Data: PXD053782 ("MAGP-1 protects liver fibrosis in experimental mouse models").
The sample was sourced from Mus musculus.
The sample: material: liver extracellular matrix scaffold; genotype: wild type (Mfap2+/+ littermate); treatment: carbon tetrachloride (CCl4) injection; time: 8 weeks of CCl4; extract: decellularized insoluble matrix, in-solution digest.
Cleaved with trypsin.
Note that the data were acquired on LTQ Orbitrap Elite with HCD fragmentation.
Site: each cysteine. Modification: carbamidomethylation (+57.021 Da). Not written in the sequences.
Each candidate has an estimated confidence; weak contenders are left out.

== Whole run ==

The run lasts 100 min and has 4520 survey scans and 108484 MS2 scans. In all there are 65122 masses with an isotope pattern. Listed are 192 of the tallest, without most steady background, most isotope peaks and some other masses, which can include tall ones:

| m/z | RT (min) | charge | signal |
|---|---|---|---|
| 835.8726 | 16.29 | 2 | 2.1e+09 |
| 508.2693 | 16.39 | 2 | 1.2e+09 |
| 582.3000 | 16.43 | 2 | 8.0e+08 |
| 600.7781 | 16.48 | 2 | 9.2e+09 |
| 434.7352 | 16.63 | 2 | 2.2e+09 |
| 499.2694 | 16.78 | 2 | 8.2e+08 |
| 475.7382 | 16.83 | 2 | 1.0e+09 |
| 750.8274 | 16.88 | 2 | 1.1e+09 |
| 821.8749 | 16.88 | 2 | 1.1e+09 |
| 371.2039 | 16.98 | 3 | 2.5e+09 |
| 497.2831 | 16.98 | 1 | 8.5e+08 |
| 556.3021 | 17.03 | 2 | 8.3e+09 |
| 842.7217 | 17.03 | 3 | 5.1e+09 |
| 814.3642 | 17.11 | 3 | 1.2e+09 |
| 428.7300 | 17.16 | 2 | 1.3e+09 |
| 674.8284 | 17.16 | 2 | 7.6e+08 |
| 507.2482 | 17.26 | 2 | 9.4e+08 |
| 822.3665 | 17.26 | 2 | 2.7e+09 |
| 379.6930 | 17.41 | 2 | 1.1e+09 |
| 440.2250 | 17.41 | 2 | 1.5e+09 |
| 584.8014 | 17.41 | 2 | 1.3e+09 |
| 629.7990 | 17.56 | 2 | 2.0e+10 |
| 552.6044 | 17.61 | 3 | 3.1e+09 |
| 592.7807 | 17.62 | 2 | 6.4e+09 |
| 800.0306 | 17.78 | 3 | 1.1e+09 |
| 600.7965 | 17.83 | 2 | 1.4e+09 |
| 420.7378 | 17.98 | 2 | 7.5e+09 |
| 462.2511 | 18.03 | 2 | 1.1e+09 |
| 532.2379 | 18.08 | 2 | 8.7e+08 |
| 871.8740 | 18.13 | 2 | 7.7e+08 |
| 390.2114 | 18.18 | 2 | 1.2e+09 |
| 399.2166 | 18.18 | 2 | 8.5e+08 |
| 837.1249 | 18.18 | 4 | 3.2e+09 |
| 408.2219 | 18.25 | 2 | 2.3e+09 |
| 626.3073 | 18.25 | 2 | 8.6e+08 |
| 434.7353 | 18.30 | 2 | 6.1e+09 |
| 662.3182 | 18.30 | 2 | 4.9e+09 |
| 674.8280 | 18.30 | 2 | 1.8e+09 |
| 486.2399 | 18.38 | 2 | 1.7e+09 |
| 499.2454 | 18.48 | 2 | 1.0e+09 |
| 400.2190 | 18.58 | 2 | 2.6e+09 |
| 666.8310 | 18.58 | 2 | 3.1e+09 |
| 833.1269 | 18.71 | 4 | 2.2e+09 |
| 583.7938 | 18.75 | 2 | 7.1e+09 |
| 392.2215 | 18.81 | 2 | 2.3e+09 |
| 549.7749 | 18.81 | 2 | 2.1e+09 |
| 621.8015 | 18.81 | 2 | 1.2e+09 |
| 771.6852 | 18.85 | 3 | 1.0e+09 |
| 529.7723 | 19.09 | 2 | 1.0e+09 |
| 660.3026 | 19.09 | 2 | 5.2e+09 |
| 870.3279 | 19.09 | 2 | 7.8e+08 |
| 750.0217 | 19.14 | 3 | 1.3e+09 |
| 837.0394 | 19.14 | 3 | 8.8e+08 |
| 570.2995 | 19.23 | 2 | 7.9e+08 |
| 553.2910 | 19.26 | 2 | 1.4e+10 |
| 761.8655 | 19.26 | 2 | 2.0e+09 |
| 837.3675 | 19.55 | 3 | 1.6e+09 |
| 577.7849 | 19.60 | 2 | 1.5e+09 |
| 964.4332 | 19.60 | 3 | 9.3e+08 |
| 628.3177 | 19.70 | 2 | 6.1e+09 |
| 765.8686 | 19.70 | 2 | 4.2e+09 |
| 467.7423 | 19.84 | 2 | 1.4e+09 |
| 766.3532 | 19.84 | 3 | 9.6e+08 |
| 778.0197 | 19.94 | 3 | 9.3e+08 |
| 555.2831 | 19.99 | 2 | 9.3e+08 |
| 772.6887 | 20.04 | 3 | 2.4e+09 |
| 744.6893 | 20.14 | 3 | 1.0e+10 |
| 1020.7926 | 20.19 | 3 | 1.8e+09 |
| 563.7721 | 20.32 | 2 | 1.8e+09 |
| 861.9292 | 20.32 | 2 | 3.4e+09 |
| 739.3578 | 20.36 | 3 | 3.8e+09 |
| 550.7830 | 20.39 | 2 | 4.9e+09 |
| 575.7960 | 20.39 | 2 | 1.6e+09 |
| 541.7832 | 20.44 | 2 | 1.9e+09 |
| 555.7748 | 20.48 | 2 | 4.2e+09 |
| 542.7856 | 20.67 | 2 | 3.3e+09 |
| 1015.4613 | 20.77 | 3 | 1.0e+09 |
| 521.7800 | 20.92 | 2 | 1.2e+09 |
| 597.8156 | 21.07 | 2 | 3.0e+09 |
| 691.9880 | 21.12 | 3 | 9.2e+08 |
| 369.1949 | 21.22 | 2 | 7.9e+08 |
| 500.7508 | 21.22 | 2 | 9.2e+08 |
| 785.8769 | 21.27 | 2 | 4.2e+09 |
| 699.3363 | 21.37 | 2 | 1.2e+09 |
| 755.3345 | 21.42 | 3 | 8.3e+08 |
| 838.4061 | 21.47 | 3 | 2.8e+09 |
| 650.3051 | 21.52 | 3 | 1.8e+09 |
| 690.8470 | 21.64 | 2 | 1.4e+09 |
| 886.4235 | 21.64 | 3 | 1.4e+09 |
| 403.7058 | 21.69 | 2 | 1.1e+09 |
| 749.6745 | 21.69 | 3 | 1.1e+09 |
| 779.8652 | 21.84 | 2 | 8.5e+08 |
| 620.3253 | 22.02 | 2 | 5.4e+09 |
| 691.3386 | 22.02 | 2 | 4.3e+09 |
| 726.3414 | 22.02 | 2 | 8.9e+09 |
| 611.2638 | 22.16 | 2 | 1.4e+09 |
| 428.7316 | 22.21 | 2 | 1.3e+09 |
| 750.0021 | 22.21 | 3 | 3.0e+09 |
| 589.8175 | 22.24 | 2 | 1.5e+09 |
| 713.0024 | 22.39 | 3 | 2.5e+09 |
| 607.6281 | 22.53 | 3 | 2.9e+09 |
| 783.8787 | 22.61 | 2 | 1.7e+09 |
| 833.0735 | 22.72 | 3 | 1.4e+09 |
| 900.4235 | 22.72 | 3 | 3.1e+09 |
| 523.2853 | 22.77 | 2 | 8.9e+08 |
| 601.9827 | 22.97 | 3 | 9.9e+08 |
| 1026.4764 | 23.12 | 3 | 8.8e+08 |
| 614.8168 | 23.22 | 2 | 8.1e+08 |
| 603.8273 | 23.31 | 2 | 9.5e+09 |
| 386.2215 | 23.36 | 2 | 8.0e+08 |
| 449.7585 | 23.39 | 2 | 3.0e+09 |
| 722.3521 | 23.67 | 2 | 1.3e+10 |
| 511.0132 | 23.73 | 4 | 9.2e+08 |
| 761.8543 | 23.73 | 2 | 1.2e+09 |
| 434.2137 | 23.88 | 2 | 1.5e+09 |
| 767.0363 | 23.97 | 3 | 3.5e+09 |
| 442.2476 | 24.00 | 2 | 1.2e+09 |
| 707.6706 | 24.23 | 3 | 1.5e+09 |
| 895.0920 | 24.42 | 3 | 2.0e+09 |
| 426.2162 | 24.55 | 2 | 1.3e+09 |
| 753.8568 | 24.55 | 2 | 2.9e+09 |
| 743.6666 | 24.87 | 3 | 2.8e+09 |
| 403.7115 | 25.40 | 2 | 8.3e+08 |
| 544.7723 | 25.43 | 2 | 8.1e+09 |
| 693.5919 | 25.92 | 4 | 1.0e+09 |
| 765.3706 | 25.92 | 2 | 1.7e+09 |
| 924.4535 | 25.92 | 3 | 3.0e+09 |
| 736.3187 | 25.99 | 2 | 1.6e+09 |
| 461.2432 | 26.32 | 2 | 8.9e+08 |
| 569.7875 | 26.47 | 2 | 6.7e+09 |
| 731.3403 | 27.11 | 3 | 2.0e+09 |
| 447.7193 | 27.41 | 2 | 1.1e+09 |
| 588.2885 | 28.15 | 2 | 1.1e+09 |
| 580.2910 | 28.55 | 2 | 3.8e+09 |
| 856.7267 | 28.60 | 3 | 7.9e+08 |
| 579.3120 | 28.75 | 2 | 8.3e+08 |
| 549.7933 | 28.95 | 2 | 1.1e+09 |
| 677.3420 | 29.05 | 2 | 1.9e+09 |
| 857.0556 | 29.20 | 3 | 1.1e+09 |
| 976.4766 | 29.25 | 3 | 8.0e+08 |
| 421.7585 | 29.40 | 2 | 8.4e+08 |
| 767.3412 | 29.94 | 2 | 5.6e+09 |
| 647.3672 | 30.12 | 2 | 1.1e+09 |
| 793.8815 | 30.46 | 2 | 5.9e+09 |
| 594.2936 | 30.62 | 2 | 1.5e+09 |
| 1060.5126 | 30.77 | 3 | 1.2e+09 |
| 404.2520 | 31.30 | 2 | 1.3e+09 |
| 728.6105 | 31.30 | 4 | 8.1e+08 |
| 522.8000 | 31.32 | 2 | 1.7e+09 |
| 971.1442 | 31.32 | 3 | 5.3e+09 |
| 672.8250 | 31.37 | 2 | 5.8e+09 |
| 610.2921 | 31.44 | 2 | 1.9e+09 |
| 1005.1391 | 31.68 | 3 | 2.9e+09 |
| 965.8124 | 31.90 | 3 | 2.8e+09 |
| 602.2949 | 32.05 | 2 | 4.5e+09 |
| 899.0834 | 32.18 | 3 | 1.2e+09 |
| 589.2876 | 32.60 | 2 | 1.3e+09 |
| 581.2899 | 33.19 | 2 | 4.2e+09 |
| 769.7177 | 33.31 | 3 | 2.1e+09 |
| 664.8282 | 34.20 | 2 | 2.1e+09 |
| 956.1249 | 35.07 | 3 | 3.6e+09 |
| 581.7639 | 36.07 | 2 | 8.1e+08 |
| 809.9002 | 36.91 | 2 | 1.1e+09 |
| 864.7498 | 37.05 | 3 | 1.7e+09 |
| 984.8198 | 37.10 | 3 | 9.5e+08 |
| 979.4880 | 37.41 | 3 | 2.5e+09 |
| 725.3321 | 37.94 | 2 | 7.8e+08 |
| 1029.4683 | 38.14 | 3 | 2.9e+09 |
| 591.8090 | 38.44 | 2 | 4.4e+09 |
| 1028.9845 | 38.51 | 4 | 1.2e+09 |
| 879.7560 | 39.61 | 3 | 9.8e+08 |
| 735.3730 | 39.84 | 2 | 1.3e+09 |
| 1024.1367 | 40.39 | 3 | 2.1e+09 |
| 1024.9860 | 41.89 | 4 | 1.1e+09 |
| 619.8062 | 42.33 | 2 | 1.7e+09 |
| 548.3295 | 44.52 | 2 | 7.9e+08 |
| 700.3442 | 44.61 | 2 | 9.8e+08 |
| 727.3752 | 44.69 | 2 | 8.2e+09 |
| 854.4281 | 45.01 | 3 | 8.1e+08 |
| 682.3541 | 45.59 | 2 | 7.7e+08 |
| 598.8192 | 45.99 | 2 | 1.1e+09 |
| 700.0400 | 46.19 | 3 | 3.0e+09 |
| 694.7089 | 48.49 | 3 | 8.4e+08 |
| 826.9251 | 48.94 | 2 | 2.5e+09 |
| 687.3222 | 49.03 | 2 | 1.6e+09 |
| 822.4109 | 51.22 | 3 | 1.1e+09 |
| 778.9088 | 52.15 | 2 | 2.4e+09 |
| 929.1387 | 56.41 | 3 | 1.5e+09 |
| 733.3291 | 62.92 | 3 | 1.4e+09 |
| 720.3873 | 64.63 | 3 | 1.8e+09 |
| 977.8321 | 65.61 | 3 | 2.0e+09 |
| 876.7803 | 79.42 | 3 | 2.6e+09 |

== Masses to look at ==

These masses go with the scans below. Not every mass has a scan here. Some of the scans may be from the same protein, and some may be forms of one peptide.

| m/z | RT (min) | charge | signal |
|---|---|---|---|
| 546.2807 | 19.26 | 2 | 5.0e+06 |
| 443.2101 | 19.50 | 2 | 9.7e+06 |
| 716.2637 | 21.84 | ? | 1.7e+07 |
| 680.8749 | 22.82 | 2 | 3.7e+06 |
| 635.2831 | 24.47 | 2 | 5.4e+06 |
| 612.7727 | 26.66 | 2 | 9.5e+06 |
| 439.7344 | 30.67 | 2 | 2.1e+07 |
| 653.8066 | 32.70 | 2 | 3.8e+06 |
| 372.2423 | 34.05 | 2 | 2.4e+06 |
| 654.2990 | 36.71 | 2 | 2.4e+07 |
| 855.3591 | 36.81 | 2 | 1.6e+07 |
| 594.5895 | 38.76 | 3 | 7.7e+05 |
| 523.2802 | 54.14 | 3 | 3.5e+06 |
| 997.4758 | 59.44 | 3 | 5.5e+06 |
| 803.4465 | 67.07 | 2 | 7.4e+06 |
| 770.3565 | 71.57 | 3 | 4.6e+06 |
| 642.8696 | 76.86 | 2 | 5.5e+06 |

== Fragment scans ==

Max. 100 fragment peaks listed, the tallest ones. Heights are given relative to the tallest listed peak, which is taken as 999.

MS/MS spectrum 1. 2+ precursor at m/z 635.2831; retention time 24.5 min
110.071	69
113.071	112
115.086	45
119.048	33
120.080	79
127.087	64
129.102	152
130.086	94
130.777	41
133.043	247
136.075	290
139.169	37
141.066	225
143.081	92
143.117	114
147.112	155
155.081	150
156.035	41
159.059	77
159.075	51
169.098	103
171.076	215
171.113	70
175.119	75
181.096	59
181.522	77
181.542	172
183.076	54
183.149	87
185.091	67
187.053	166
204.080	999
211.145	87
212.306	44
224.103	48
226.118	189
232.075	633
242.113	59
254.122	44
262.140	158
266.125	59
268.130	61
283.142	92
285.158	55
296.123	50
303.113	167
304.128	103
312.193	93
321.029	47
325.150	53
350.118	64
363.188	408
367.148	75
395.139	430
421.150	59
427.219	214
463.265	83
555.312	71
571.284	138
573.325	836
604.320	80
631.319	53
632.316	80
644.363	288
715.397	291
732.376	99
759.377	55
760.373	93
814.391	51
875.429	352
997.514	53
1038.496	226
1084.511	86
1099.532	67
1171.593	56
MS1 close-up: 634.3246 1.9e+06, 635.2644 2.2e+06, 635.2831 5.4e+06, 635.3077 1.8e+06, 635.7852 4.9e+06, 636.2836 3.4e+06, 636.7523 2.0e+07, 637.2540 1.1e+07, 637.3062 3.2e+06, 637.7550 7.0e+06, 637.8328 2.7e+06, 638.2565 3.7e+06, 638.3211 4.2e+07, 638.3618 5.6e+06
Assignment: CAYCAAPITDK - very strong, 99%
From: Leupaxin (Lpxn, Q99N69)
Fragment assignments:
| m/z | ion |
|---|---|
| 115.086 | int. AA-CO |
| 129.102 | y1-H2O |
| 130.086 | y1-NH3 |
| 133.043 | a1 |
| 136.075 | immonium Y |
| 143.081 | int. AA |
| 147.112 | y1 |
| 169.098 | int. AP |
| 183.149 | int. PI-CO |
| 204.080 | a2 |
| 211.145 | int. PI |
| 232.075 | b2 |
| 262.140 | y2 |
| 303.113 | int. CAA |
| 312.193 | int. PIT |
| 363.188 | y3 |
| 395.139 | b3 |
| 427.219 | int. PITD |
| 555.312 | y5-H2O |
| 573.325 | y5 |
| 644.363 | y6 |
| 715.397 | y7 |
| 875.429 | y8 |
| 1038.496 | y9 |

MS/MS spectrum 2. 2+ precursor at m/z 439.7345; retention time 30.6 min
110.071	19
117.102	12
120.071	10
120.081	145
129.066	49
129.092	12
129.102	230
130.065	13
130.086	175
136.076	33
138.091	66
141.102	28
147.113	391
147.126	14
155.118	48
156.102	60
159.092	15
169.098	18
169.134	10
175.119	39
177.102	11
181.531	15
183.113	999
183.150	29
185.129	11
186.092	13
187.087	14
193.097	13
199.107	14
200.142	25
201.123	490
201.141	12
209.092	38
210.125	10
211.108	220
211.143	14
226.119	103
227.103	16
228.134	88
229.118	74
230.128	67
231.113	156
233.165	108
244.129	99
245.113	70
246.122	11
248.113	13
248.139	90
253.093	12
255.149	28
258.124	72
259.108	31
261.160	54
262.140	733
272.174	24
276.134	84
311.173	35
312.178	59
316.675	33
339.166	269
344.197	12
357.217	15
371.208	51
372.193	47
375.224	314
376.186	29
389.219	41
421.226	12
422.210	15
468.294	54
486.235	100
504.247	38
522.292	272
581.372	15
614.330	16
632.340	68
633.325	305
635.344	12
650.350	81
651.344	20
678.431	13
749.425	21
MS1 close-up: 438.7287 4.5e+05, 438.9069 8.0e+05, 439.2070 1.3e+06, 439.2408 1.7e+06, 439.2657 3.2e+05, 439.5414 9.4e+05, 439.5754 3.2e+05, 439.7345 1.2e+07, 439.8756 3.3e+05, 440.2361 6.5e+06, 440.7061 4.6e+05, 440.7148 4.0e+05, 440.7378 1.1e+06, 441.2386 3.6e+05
Assignment: EVQFLDK - very strong, 99%
From: Fibrinogen-like protein 1 (Fgl1, Q71KU9)
Fragment assignments:
| m/z | ion |
|---|---|
| 120.081 | immonium F |
| 129.102 | y1-H2O |
| 130.086 | y1-NH3 |
| 147.113 | y1 |
| 201.123 | a2 |
| 211.108 | b2-H2O |
| 228.134 | int. VQ |
| 229.118 | b2 |
| 233.165 | int. FL-CO |
| 244.129 | y2-H2O |
| 245.113 | y2-NH3 |
| 248.139 | int. QF-CO |
| 261.160 | int. FL |
| 262.140 | y2 |
| 276.134 | int. QF |
| 316.675 | y5-H2O²⁺ |
| 339.166 | b3-H2O |
| 357.217 | y3-H2O |
| 375.224 | y3 |
| 376.186 | int. FLD |
| 389.219 | int. QFL |
| 486.235 | b4-H2O |
| 504.247 | b4 |
| 522.292 | y4 |
| 632.340 | y5-H2O |
| 633.325 | y5-NH3 |
| 650.350 | y5 |
| 749.425 | y6 |

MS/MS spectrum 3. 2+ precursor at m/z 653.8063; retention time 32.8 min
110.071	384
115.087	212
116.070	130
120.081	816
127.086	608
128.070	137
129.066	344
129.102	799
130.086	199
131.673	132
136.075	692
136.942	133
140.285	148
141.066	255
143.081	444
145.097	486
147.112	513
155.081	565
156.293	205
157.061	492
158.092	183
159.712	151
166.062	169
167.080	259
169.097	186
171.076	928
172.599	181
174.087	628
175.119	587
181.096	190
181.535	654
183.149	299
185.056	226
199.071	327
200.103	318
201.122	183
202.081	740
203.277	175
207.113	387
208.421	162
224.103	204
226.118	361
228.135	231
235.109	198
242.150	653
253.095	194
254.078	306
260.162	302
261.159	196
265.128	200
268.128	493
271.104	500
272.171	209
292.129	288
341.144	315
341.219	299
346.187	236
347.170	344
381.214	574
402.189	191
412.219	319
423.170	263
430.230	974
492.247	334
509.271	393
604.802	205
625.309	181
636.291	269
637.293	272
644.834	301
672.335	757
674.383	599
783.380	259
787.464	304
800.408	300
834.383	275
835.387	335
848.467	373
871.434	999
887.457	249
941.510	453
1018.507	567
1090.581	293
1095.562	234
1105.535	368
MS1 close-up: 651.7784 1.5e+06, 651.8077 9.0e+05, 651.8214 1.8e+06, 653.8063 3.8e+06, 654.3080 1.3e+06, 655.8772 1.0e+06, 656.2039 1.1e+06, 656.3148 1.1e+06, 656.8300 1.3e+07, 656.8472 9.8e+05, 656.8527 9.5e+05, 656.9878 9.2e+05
Assignment: NSSFAQYQSFK - very strong, 99%
From: Fibrinogen-like protein 1 (Fgl1, Q71KU9)
Fragment assignments:
| m/z | ion |
|---|---|
| 120.081 | immonium F |
| 129.102 | y1-H2O |
| 130.086 | y1-NH3 |
| 136.075 | immonium Y |
| 147.112 | y1 |
| 174.087 | a2 |
| 185.056 | b2-NH3 |
| 202.081 | b2 |
| 271.104 | b3-H2O |
| 347.170 | int. FAQ |
| 381.214 | y3 |
| 492.247 | y4-NH3 |
| 509.271 | y4 |
| 672.335 | y5 |
| 783.380 | y6-NH3 |
| 800.408 | y6 |
| 871.434 | y7 |
| 1018.507 | y8 |
| 1105.535 | y9 |

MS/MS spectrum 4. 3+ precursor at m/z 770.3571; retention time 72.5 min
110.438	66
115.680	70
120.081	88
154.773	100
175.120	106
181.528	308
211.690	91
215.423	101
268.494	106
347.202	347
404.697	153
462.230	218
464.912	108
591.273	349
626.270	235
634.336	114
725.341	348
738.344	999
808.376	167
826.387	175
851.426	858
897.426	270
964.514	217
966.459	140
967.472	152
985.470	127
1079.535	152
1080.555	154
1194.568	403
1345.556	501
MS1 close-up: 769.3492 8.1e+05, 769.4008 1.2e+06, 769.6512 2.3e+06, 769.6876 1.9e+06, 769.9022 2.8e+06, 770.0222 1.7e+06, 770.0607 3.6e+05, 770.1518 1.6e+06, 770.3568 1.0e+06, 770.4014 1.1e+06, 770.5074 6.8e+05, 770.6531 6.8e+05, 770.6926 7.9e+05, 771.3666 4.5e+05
Assignment: HAGISCVTASMDDILFEDTAR - very strong, 99%
From: Acetyl-coenzyme A thioesterase (Acot12, Q9DBK0)
Fragment assignments:
| m/z | ion |
|---|---|
| 120.081 | immonium F |
| 175.120 | y1 |
| 347.202 | y3 |
| 404.697 | b8-H2O²⁺ |
| 462.230 | y4 |
| 591.273 | y5 |
| 626.270 | b6 |
| 725.341 | b7 |
| 738.344 | y6 |
| 808.376 | b8-H2O |
| 826.387 | b8 |
| 851.426 | y7 |
| 897.426 | b9 |
| 964.514 | y8 |
| 966.459 | b10-H2O |
| 1079.535 | y9 |
| 1194.568 | y10 |
| 1345.556 | b13 |

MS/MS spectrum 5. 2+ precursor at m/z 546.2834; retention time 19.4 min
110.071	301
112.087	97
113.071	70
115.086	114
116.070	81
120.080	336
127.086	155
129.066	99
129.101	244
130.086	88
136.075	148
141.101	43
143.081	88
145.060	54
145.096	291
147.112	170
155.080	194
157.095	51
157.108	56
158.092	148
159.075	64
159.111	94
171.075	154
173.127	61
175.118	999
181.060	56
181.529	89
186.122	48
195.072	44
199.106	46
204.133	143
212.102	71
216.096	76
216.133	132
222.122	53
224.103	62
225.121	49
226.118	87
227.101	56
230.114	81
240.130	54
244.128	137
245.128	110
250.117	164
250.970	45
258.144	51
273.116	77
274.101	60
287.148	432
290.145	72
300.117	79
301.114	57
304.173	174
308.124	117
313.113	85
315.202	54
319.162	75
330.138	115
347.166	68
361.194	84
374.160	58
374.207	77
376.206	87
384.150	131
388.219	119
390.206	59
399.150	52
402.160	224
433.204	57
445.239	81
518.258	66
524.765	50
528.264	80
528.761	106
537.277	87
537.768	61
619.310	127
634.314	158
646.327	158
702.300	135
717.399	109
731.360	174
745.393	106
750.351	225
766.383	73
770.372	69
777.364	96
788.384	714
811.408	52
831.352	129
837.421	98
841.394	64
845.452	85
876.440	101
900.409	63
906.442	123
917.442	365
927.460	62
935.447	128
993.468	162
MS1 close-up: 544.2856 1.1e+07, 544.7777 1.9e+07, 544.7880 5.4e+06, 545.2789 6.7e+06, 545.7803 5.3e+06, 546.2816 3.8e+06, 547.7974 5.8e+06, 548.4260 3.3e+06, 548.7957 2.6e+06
Assignment: FRGPSTVGDR - very strong, 99%
From: Acetyl-coenzyme A thioesterase (Acot12, Q9DBK0)
Fragment assignments:
| m/z | ion |
|---|---|
| 112.087 | immonium R-NH3 |
| 120.080 | immonium F |
| 157.108 | y1-H2O |
| 158.092 | y1-NH3 |
| 175.118 | y1 |
| 258.144 | int. TVG |
| 273.116 | y2-NH3 |
| 287.148 | b2-NH3 |
| 290.145 | y2 |
| 304.173 | b2 |
| 330.138 | y3-NH3 |
| 347.166 | y3 |
| 361.194 | b3 |
| 537.277 | parent-H2O²⁺ |
| 537.768 | parent-NH3²⁺ |
| 634.314 | y6 |
| 646.327 | b6 |
| 717.399 | a7 |
| 731.360 | y7 |
| 745.393 | b7 |
| 770.372 | y8-H2O |
| 788.384 | y8 |
| 900.409 | b9-NH3 |
| 917.442 | b9 |
| 927.460 | y9-NH3 |

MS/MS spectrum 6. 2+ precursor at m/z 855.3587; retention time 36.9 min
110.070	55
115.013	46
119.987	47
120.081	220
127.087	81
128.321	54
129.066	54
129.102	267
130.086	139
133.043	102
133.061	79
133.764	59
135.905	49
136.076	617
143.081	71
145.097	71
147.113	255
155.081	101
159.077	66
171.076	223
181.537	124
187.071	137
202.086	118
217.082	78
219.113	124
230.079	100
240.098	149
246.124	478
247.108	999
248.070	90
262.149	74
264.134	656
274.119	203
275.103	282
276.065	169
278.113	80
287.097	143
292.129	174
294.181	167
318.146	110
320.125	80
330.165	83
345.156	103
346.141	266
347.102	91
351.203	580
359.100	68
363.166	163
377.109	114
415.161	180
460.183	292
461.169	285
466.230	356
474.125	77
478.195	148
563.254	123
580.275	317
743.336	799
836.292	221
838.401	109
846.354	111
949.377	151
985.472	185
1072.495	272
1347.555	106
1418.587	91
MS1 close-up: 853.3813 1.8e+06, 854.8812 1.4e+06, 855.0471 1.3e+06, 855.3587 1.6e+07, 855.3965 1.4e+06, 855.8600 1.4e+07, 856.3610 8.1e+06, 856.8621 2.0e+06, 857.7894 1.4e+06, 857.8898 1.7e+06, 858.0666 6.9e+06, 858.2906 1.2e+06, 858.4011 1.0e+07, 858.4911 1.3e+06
Assignment: QYADCSEIYNDGFK - very strong, 99%
From: Fibrinogen-like protein 1 (Fgl1, Q71KU9)
Fragment assignments:
| m/z | ion |
|---|---|
| 120.081 | immonium F |
| 129.102 | y1-H2O |
| 130.086 | y1-NH3 |
| 133.043 | immonium C(cam) |
| 136.076 | immonium Y |
| 147.113 | y1 |
| 159.077 | int. AD-CO |
| 187.071 | int. AD |
| 217.082 | int. SE |
| 230.079 | int. ND |
| 248.070 | int. CS |
| 264.134 | a2 |
| 274.119 | b2-H2O |
| 275.103 | b2-NH3 |
| 276.065 | int. DC |
| 278.113 | int. YN |
| 287.097 | int. NDG |
| 292.129 | b2 |
| 294.181 | y2 |
| 320.125 | int. DGF |
| 330.165 | int. SEI |
| 345.156 | b3-H2O |
| 346.141 | b3-NH3 |
| 347.102 | int. ADC |
| 351.203 | y3 |
| 363.166 | b3 |
| 460.183 | b4-H2O |
| 461.169 | b4-NH3 |
| 466.230 | y4 |
| 478.195 | b4 |
| 563.254 | y5-NH3 |
| 580.275 | y5 |
| 743.336 | y6 |
| 836.292 | b7-H2O |
| 838.401 | y7-H2O |
| 846.354 | parent-H2O²⁺ |
| 949.377 | b8-H2O |
| 985.472 | y8 |
| 1072.495 | y9 |
| 1347.555 | y11 |
| 1418.587 | y12 |

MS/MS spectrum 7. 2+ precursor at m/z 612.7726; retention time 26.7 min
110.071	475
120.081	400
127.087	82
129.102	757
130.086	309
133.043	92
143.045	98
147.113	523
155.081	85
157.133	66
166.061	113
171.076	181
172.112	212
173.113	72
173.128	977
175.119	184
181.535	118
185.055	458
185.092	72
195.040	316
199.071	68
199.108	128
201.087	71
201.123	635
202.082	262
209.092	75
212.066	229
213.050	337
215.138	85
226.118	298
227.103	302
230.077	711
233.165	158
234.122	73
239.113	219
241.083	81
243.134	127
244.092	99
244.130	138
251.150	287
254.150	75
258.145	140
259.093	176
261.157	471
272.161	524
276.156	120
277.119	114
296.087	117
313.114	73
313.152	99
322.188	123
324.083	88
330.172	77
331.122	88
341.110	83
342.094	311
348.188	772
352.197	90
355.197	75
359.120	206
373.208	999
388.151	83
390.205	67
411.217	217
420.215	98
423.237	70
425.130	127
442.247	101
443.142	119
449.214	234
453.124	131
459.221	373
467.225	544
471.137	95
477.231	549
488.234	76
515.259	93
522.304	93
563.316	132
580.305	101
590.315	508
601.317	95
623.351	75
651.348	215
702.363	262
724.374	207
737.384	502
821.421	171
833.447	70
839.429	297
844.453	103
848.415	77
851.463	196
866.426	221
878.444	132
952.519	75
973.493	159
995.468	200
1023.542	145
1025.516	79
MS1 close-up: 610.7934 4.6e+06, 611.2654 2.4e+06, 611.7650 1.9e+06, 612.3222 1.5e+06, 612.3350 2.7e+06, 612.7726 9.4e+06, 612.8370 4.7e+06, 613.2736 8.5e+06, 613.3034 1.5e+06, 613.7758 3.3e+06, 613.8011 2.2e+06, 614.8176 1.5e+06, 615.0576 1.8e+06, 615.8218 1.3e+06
Assignment: DNEEFLESNK - very strong, 99%
From: Ceruloplasmin (Cp, Q61147)
Fragment assignments:
| m/z | ion |
|---|---|
| 120.081 | immonium F |
| 129.102 | y1-H2O |
| 130.086 | y1-NH3 |
| 147.113 | y1 |
| 202.082 | a2 |
| 212.066 | b2-H2O |
| 213.050 | b2-NH3 |
| 230.077 | b2 |
| 244.130 | y2-NH3 |
| 261.157 | y2 |
| 331.122 | a3 |
| 341.110 | b3-H2O |
| 342.094 | b3-NH3 |
| 348.188 | y3 |
| 359.120 | b3 |
| 390.205 | int. EFL |
| 459.221 | y4-H2O |
| 471.137 | b4-NH3 |
| 477.231 | y4 |
| 590.315 | y5 |
| 737.384 | y6 |
| 848.415 | y7-H2O |
| 866.426 | y7 |
| 995.468 | y8 |
Probably co-isolated: TVAIHTLDPEK, charge 2, m/z 612.34; its peaks: b2 201.123, b3 272.161, y2 276.156, y3 373.208, y4 488.234, b5 522.304, y5 601.317, b6 623.351, y6 702.363, y7 839.429, b8 851.463, y9 1023.542

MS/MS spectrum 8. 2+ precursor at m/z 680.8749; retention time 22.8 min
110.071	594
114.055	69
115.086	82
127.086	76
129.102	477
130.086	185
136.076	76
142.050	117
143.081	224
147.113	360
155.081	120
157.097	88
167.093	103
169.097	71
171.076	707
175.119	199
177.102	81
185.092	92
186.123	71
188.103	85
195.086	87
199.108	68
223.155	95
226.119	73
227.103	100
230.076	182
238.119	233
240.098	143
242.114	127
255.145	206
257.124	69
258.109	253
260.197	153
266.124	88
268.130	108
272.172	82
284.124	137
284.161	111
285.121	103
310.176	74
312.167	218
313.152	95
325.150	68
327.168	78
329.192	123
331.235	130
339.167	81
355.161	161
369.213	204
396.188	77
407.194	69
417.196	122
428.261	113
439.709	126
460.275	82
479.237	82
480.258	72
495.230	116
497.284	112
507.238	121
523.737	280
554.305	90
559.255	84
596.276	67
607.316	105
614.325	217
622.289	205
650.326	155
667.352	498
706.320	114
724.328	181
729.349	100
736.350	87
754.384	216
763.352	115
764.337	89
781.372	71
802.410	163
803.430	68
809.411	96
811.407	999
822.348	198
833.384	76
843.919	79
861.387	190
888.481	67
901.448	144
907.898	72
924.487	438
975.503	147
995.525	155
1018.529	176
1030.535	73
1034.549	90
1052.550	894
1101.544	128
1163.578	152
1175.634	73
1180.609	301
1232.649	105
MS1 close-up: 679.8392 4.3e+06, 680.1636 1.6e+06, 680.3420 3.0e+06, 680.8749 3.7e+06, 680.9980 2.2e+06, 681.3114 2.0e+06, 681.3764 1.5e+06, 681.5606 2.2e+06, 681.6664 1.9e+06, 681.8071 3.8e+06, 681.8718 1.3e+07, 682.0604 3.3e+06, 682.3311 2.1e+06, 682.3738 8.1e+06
Assignment: KGSLSNTNVEALK - strong, 90%
From: Acetyl-coenzyme A thioesterase (Acot12, Q9DBK0)
Fragment assignments:
| m/z | ion |
|---|---|
| 129.102 | y1-H2O |
| 130.086 | y1-NH3 |
| 147.113 | y1 |
| 169.097 | b2-NH3 |
| 186.123 | b2 |
| 255.145 | b3-H2O |
| 260.197 | y2 |
| 331.235 | y3 |
| 369.213 | b4-NH3 |
| 460.275 | y4 |
| 802.410 | b8 |
| 888.481 | y8 |
| 975.503 | y9 |
| 1030.535 | b10 |
| 1101.544 | b11 |
| 1175.634 | y11 |
| 1232.649 | y12 |

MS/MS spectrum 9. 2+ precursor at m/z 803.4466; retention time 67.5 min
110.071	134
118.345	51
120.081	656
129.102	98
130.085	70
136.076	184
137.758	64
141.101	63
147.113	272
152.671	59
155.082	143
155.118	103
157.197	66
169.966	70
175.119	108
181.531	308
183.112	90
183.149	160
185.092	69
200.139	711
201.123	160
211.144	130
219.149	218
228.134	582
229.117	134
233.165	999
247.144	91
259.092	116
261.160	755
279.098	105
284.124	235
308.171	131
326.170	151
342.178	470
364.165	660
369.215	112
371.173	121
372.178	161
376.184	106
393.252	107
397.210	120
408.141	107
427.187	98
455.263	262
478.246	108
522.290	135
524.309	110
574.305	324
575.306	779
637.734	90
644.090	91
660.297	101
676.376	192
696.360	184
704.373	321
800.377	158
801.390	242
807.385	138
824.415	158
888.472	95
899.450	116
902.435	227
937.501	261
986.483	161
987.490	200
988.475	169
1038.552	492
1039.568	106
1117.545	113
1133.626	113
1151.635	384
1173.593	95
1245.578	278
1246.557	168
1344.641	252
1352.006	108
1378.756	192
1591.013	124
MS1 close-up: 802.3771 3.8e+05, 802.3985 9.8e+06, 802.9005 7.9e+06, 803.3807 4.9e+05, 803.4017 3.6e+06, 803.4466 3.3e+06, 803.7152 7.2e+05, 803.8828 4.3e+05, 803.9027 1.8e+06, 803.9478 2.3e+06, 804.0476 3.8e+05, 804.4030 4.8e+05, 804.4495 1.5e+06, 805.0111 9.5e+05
Assignment: NINLLTIQGDYTLK - very strong, 99%
From: Fibrinogen-like protein 1 (Fgl1, Q71KU9)
Fragment assignments:
| m/z | ion |
|---|---|
| 129.102 | y1-H2O |
| 130.085 | y1-NH3 |
| 136.076 | immonium Y |
| 147.113 | y1 |
| 200.139 | a2 |
| 228.134 | b2 |
| 342.178 | b3 |
| 455.263 | b4 |
| 524.309 | y4 |
| 696.360 | y6 |
| 807.385 | y7-NH3 |
| 824.415 | y7 |
| 937.501 | y8 |
| 1038.552 | y9 |
| 1133.626 | y10-H2O |
| 1151.635 | y10 |
| 1378.756 | y12 |
Probably co-isolated: IFVEESVYDEFVK, charge 2, m/z 802.40; its peaks: b2 261.160, y3 393.252, y4 522.290, y7 899.450, y8 986.483

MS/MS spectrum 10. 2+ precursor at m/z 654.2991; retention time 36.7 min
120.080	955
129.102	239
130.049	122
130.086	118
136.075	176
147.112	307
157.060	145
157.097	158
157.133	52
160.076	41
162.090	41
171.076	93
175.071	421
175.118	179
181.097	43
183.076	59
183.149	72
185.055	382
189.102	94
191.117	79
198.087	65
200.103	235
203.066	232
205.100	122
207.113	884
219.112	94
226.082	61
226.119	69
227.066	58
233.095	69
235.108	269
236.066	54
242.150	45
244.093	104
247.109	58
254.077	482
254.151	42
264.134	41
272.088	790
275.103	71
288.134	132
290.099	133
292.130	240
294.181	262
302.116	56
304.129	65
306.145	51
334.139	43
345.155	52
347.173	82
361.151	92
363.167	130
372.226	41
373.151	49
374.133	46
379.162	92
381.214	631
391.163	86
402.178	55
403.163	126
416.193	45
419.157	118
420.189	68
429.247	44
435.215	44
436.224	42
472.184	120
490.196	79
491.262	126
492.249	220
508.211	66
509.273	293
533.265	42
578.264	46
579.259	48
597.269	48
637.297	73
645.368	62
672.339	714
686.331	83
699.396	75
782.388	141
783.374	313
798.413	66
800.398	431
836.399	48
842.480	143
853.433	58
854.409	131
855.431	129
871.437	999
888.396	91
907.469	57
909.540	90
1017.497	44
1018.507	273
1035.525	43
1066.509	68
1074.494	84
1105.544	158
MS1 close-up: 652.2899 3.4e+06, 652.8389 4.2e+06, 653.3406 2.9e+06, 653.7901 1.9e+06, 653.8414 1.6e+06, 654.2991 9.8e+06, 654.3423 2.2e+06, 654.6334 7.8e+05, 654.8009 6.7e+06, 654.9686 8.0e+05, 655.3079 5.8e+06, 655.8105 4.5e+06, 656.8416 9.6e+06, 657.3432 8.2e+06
Against scan 3, this peptide measures about 0.99 Da heavier. The peaks in common include that scan's y1, y3, y4, y5, y6, y7, y8 and y9. Moved by the same mass: scan 3's b2 to 203.066.
Assignment: N(+0.98)SSFAQYQSFK - very strong, 99%
From: Fibrinogen-like protein 1 (Fgl1, Q71KU9)
Fragment assignments:
| m/z | ion |
|---|---|
| 120.080 | immonium F |
| 129.102 | y1-H2O |
| 130.086 | y1-NH3 |
| 136.075 | immonium Y |
| 147.112 | y1 |
| 175.071 | a2 |
| 185.055 | b2-H2O |
| 191.117 | int. FA-CO |
| 200.103 | int. AQ |
| 203.066 | b2 |
| 207.113 | int. SF-CO |
| 219.112 | int. FA |
| 235.108 | int. SF |
| 264.134 | int. QY-CO |
| 272.088 | b3-H2O |
| 288.134 | int. SFA-H2O |
| 290.099 | b3 |
| 292.130 | int. QY |
| 294.181 | y2 |
| 306.145 | int. SFA |
| 347.173 | int. FAQ |
| 361.151 | int. YQS-H2O |
| 363.167 | int. AQY |
| 379.162 | int. YQS |
| 381.214 | y3 |
| 419.157 | b4-H2O |
| 420.189 | int. QYQ |
| 436.224 | y7²⁺ |
| 490.196 | b5-H2O |
| 491.262 | y4-H2O |
| 492.249 | y4-NH3 |
| 508.211 | b5 |
| 509.273 | y4 |
| 672.339 | y5 |
| 782.388 | y6-H2O |
| 783.374 | y6-NH3 |
| 800.398 | y6 |
| 853.433 | y7-H2O |
| 854.409 | y7-NH3 |
| 871.437 | y7 |
| 1018.507 | y8 |
| 1105.544 | y9 |

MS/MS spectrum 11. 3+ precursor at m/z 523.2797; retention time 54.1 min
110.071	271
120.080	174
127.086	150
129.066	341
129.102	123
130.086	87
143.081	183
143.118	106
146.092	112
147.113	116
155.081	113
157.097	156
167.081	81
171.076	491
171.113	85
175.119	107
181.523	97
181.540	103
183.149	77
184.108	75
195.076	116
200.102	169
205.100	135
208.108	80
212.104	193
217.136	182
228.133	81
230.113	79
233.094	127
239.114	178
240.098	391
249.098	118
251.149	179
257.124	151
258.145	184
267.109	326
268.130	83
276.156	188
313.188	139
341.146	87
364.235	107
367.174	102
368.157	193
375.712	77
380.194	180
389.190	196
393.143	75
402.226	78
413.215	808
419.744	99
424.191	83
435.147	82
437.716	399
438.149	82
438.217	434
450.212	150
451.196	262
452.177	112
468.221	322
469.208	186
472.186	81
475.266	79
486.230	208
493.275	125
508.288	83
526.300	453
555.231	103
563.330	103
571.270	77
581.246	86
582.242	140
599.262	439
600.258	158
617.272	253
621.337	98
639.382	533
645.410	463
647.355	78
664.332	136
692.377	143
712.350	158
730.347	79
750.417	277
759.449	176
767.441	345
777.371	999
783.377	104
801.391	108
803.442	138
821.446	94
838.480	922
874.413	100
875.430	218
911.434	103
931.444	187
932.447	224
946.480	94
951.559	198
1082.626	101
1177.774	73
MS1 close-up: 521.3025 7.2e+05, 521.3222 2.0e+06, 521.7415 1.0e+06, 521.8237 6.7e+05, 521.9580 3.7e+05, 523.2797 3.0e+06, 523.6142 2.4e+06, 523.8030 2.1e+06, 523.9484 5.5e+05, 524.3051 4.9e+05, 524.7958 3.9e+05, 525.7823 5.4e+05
Assignment: QQQTMIAQLLHEK - very strong, 99%
From: Fibrinogen-like protein 1 (Fgl1, Q71KU9)
Fragment assignments:
| m/z | ion |
|---|---|
| 110.071 | immonium H |
| 129.102 | y1-H2O |
| 130.086 | y1-NH3 |
| 147.113 | y1 |
| 200.102 | int. AQ |
| 205.100 | int. TM-CO |
| 212.104 | int. QT-H2O |
| 230.113 | int. QT |
| 233.094 | int. TM |
| 239.114 | b2-H2O |
| 240.098 | b2-NH3 |
| 249.098 | int. HE-H2O |
| 251.149 | int. LH |
| 257.124 | b2 |
| 258.145 | y2-H2O |
| 267.109 | int. HE |
| 276.156 | y2 |
| 313.188 | int. IAQ |
| 364.235 | int. LLH |
| 367.174 | b3-H2O |
| 368.157 | b3-NH3 |
| 375.712 | y6-NH3²⁺ |
| 380.194 | int. LHE |
| 413.215 | y3 |
| 419.744 | y7²⁺ |
| 468.221 | b4-H2O |
| 469.208 | b4-NH3 |
| 486.230 | b4 |
| 493.275 | int. LLHE |
| 508.288 | y4-H2O |
| 526.300 | y4 |
| 599.262 | b5-H2O |
| 617.272 | b5 |
| 639.382 | y5 |
| 647.355 | y11-H2O²⁺ |
| 712.350 | b6-H2O |
| 730.347 | b6 |
| 750.417 | y6-NH3 |
| 767.441 | y6 |
| 783.377 | b7-H2O |
| 801.391 | b7 |
| 821.446 | y7-NH3 |
| 838.480 | y7 |
| 911.434 | b8-H2O |
| 951.559 | y8 |

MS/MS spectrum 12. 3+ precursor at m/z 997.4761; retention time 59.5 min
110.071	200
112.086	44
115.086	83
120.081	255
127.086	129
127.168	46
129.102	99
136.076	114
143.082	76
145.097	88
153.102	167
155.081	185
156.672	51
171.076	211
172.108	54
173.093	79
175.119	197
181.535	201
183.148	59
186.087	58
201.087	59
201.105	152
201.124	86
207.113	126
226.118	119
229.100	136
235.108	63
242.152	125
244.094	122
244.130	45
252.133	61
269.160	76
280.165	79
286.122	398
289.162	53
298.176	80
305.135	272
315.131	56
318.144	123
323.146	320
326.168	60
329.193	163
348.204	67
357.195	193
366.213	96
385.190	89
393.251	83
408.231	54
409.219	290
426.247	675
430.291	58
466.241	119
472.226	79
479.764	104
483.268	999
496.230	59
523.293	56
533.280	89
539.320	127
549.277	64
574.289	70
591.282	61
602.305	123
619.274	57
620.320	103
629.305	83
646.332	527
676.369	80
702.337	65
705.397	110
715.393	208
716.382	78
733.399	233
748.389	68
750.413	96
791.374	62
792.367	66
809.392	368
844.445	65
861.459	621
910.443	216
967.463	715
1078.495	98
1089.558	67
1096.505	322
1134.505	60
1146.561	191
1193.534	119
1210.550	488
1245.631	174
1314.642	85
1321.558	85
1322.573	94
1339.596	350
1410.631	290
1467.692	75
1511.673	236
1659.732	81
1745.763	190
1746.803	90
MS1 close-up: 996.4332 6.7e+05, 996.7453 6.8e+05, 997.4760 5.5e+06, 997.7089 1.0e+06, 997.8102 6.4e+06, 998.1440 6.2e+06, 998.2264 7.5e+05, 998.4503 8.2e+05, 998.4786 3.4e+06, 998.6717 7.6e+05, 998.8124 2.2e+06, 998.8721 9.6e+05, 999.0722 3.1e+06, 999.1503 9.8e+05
Assignment: GQHPLSIQPMGVSFTAENEGTYYGPPGR - very strong, 99%
From: Ceruloplasmin (Cp, Q61147)
Fragment assignments:
| m/z | ion |
|---|---|
| 110.071 | immonium H |
| 112.086 | immonium R-NH3 |
| 120.081 | immonium F |
| 127.086 | int. GP-CO |
| 136.076 | immonium Y |
| 145.097 | int. TA-CO |
| 155.081 | int. GP |
| 173.093 | int. TA |
| 175.119 | y1 |
| 186.087 | b2 |
| 201.087 | int. AE |
| 201.105 | int. PM-CO |
| 201.124 | int. LS |
| 207.113 | int. SF-CO |
| 226.118 | int. QP |
| 229.100 | int. PM |
| 235.108 | int. SF |
| 242.152 | int. IQ |
| 244.094 | int. EN |
| 244.130 | int. GVS |
| 252.133 | int. GPP |
| 280.165 | int. PLS-H2O |
| 286.122 | int. PMG |
| 298.176 | int. PLS |
| 305.135 | b3-H2O |
| 315.131 | int. AEN |
| 318.144 | int. YGP |
| 323.146 | b3 |
| 329.193 | y3 |
| 348.204 | int. HPL |
| 385.190 | int. PMGV |
| 409.219 | y4-NH3 |
| 426.247 | y4 |
| 466.241 | y5-NH3 |
| 472.226 | int. PMGVS |
| 479.764 | b9²⁺ |
| 483.268 | y5 |
| 533.280 | b5 |
| 539.320 | int. PLSIQ |
| 602.305 | b6-H2O |
| 620.320 | b6 |
| 629.305 | y6-NH3 |
| 646.332 | y6 |
| 715.393 | b7-H2O |
| 716.382 | b7-NH3 |
| 733.399 | b7 |
| 792.367 | y7-NH3 |
| 809.392 | y7 |
| 861.459 | b8 |
| 910.443 | y8 |
| 967.463 | y9 |
| 1078.495 | y10-H2O |
| 1089.558 | b10 |
| 1096.505 | y10 |
| 1146.561 | b11 |
| 1193.534 | y11-NH3 |
| 1210.550 | y11 |
| 1245.631 | b12 |
| 1322.573 | y12-NH3 |
| 1339.596 | y12 |
| 1410.631 | y13 |
| 1511.673 | y14 |
| 1745.763 | y16 |

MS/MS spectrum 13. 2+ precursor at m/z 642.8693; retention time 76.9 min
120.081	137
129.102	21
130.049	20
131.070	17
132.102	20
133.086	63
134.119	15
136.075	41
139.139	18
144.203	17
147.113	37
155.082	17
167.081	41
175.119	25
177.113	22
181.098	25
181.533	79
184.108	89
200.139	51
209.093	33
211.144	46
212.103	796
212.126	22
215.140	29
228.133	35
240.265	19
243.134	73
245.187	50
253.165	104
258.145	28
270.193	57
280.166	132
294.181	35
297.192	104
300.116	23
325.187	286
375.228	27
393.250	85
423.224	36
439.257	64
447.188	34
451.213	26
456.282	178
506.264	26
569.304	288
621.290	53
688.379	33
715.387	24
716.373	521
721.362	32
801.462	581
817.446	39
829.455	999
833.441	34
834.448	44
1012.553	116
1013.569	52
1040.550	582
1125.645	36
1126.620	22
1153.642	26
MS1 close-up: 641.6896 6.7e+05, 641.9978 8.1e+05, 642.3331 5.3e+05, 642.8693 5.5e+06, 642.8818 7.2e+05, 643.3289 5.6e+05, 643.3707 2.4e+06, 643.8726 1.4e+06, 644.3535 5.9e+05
Assignment: IRPSDFIPNII - very strong, 99%
From: Fibrinogen-like protein 1 (Fgl1, Q71KU9)
Fragment assignments:
| m/z | ion |
|---|---|
| 120.081 | immonium F |
| 132.102 | y1 |
| 184.108 | int. PN-CO |
| 200.139 | int. NI-CO |
| 211.144 | int. IP |
| 212.103 | int. PN |
| 228.133 | int. NI |
| 245.187 | y2 |
| 253.165 | b2-NH3 |
| 270.193 | b2 |
| 300.116 | int. PSD |
| 325.187 | int. IPN |
| 439.257 | y4-NH3 |
| 447.188 | int. PSDF |
| 456.282 | y4 |
| 569.304 | b5 |
| 688.379 | a6 |
| 716.373 | b6 |
| 801.462 | a7 |
| 829.455 | b7 |
| 1012.553 | a9 |
| 1040.550 | b9 |
| 1125.645 | a10 |
| 1153.642 | b10 |

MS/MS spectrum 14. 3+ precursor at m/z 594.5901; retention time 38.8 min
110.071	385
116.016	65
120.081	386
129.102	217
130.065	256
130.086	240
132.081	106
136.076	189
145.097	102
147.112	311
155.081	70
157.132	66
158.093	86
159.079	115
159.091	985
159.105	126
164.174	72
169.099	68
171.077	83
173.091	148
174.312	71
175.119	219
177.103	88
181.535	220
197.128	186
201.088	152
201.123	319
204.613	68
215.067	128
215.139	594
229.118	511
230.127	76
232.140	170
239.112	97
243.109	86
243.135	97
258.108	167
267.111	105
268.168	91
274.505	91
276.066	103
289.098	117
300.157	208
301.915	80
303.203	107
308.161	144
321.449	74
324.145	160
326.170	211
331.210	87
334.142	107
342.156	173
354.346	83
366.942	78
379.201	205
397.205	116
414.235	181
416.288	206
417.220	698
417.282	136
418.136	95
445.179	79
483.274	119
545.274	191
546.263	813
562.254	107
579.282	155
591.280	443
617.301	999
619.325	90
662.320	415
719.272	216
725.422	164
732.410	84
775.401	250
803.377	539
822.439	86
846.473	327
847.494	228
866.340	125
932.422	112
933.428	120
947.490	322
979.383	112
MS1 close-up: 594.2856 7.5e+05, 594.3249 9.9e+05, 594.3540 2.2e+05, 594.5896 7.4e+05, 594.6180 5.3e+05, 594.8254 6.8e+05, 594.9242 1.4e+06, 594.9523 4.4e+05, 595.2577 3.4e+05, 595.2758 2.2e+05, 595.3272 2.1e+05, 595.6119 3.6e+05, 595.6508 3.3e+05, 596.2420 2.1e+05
Assignment: VEAFDCQEWAEGQGR - very strong, 99%
From: Acetyl-coenzyme A thioesterase (Acot12, Q9DBK0)
Fragment assignments:
| m/z | ion |
|---|---|
| 120.081 | immonium F |
| 158.093 | y1-NH3 |
| 159.091 | immonium W |
| 175.119 | y1 |
| 201.123 | a2 |
| 229.118 | b2 |
| 232.140 | y2 |
| 243.109 | int. GQG |
| 258.108 | int. AEG |
| 300.157 | b3 |
| 334.142 | int. AFD |
| 417.220 | y4 |
| 418.136 | int. CQE |
| 546.263 | y5 |
| 562.254 | b5 |
| 617.301 | y6 |
| 803.377 | y7 |
| 932.422 | y8 |
| 933.428 | y8 13C |
| 979.383 | b8 |

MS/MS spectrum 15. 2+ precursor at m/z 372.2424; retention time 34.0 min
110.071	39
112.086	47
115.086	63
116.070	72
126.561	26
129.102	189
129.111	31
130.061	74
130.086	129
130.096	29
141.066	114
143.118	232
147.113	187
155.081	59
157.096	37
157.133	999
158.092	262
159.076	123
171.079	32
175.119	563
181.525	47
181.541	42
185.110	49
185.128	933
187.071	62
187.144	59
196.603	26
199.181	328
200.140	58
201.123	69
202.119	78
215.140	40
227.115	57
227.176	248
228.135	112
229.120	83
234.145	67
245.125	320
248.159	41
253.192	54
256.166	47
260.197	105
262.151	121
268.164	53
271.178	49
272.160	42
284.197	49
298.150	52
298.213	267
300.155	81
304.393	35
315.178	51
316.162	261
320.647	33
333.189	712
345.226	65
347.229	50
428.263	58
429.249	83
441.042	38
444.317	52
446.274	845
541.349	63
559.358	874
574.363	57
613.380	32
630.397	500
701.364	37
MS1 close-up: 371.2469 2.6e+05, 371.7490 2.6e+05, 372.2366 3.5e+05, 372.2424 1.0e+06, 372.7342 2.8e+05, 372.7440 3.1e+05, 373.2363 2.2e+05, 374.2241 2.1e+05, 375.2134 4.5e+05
Assignment: LALLASR - very strong, 99%
From: Sphingosine-1-phosphate phosphatase 1 (Sgpp1, Q9JI99)
Fragment assignments:
| m/z | ion |
|---|---|
| 112.086 | immonium R-NH3 |
| 141.066 | int. AS-H2O |
| 157.133 | a2 |
| 158.092 | y1-NH3 |
| 159.076 | int. AS |
| 175.119 | y1 |
| 185.128 | b2 |
| 199.181 | int. LL-CO |
| 227.176 | int. LL |
| 245.125 | y2-NH3 |
| 262.151 | y2 |
| 271.178 | y5-H2O²⁺ |
| 272.160 | int. LAS |
| 298.213 | b3 |
| 315.178 | y3-H2O |
| 316.162 | y3-NH3 |
| 333.189 | y3 |
| 428.263 | y4-H2O |
| 429.249 | y4-NH3 |
| 446.274 | y4 |
| 541.349 | y5-H2O |
| 559.358 | y5 |
| 630.397 | y6 |

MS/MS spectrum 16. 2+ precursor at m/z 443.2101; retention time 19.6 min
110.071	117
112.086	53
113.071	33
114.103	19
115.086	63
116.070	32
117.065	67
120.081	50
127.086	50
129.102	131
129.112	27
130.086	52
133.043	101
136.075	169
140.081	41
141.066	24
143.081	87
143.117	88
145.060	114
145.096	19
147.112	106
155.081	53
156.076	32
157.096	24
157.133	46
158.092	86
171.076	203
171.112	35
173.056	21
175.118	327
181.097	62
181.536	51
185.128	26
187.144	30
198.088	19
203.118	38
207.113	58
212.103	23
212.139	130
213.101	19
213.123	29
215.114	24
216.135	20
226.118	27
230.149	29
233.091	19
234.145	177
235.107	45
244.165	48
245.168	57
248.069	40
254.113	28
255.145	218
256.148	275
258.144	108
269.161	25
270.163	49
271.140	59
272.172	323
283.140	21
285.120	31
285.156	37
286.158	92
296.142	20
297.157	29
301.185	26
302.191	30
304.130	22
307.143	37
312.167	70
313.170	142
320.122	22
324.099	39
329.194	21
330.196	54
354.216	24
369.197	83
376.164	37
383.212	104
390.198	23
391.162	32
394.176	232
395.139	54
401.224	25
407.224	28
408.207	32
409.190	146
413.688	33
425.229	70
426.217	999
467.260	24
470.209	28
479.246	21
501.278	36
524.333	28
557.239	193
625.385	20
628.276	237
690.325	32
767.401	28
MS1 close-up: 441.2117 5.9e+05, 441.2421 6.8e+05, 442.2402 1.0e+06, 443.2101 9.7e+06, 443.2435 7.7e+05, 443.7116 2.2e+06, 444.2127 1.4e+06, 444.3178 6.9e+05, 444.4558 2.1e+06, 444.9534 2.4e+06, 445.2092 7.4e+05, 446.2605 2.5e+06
Assignment: SGLAYCSK - very strong, 99%
From: Leupaxin (Lpxn, Q99N69)
Fragment assignments:
| m/z | ion |
|---|---|
| 117.065 | a2 |
| 129.102 | y1-H2O |
| 130.086 | y1-NH3 |
| 133.043 | immonium C(cam) |
| 136.075 | immonium Y |
| 145.060 | b2 |
| 147.112 | y1 |
| 216.135 | y2-H2O |
| 230.149 | a3 |
| 234.145 | y2 |
| 258.144 | b3 |
| 376.164 | y3-H2O |
| 394.176 | y3 |
| 395.139 | int. AYC |
| 557.239 | y4 |
| 628.276 | y5 |

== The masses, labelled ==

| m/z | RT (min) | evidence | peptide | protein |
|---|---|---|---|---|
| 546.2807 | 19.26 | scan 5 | FRGPSTVGDR | Acot12 |
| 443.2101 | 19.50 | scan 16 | SGLAYCSK | Lpxn |
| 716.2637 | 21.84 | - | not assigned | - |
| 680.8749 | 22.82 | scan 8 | KGSLSNTNVEALK | Acot12 |
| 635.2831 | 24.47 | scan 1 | CAYCAAPITDK | Lpxn |
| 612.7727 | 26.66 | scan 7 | DNEEFLESNK | Cp |
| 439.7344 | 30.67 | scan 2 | EVQFLDK | Fgl1 |
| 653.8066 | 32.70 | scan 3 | NSSFAQYQSFK | Fgl1 |
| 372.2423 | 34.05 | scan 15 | LALLASR | Sgpp1 |
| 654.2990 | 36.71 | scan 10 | N(+0.98)SSFAQYQSFK | Fgl1 |
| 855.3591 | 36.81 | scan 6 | QYADCSEIYNDGFK | Fgl1 |
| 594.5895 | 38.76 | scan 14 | VEAFDCQEWAEGQGR | Acot12 |
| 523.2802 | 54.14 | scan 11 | QQQTMIAQLLHEK | Fgl1 |
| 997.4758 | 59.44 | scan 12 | GQHPLSIQPMGVSFTAENEGTYYGPPGR | Cp |
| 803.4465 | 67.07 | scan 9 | NINLLTIQGDYTLK | Fgl1 |
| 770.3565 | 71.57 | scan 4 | HAGISCVTASMDDILFEDTAR | Acot12 |
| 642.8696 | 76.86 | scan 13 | IRPSDFIPNII | Fgl1 |

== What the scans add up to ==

- Scans 1 and 16: 2 peptides of Leupaxin (Lpxn, Q99N69). These scans cover residues 194-201 and 211-221 of its 386 residues.
- Scans 2, 3, 6, 9, 10, 11 and 13: 6 peptides of Fibrinogen-like protein 1 (Fgl1, Q71KU9). These scans cover residues 48-67, 81-94, 162-175, 184-194 and 304-314 of its 314 residues.
- Scans 4, 5, 8 and 14: 4 peptides of Acetyl-coenzyme A thioesterase (Acot12, Q9DBK0). These scans cover residues 47-67, 236-245, 266-280 and 349-361 of its 556 residues.
- Scans 7 and 12: 2 peptides of Ceruloplasmin (Cp, Q61147). These scans cover residues 468-495 and 943-952 of its 1061 residues.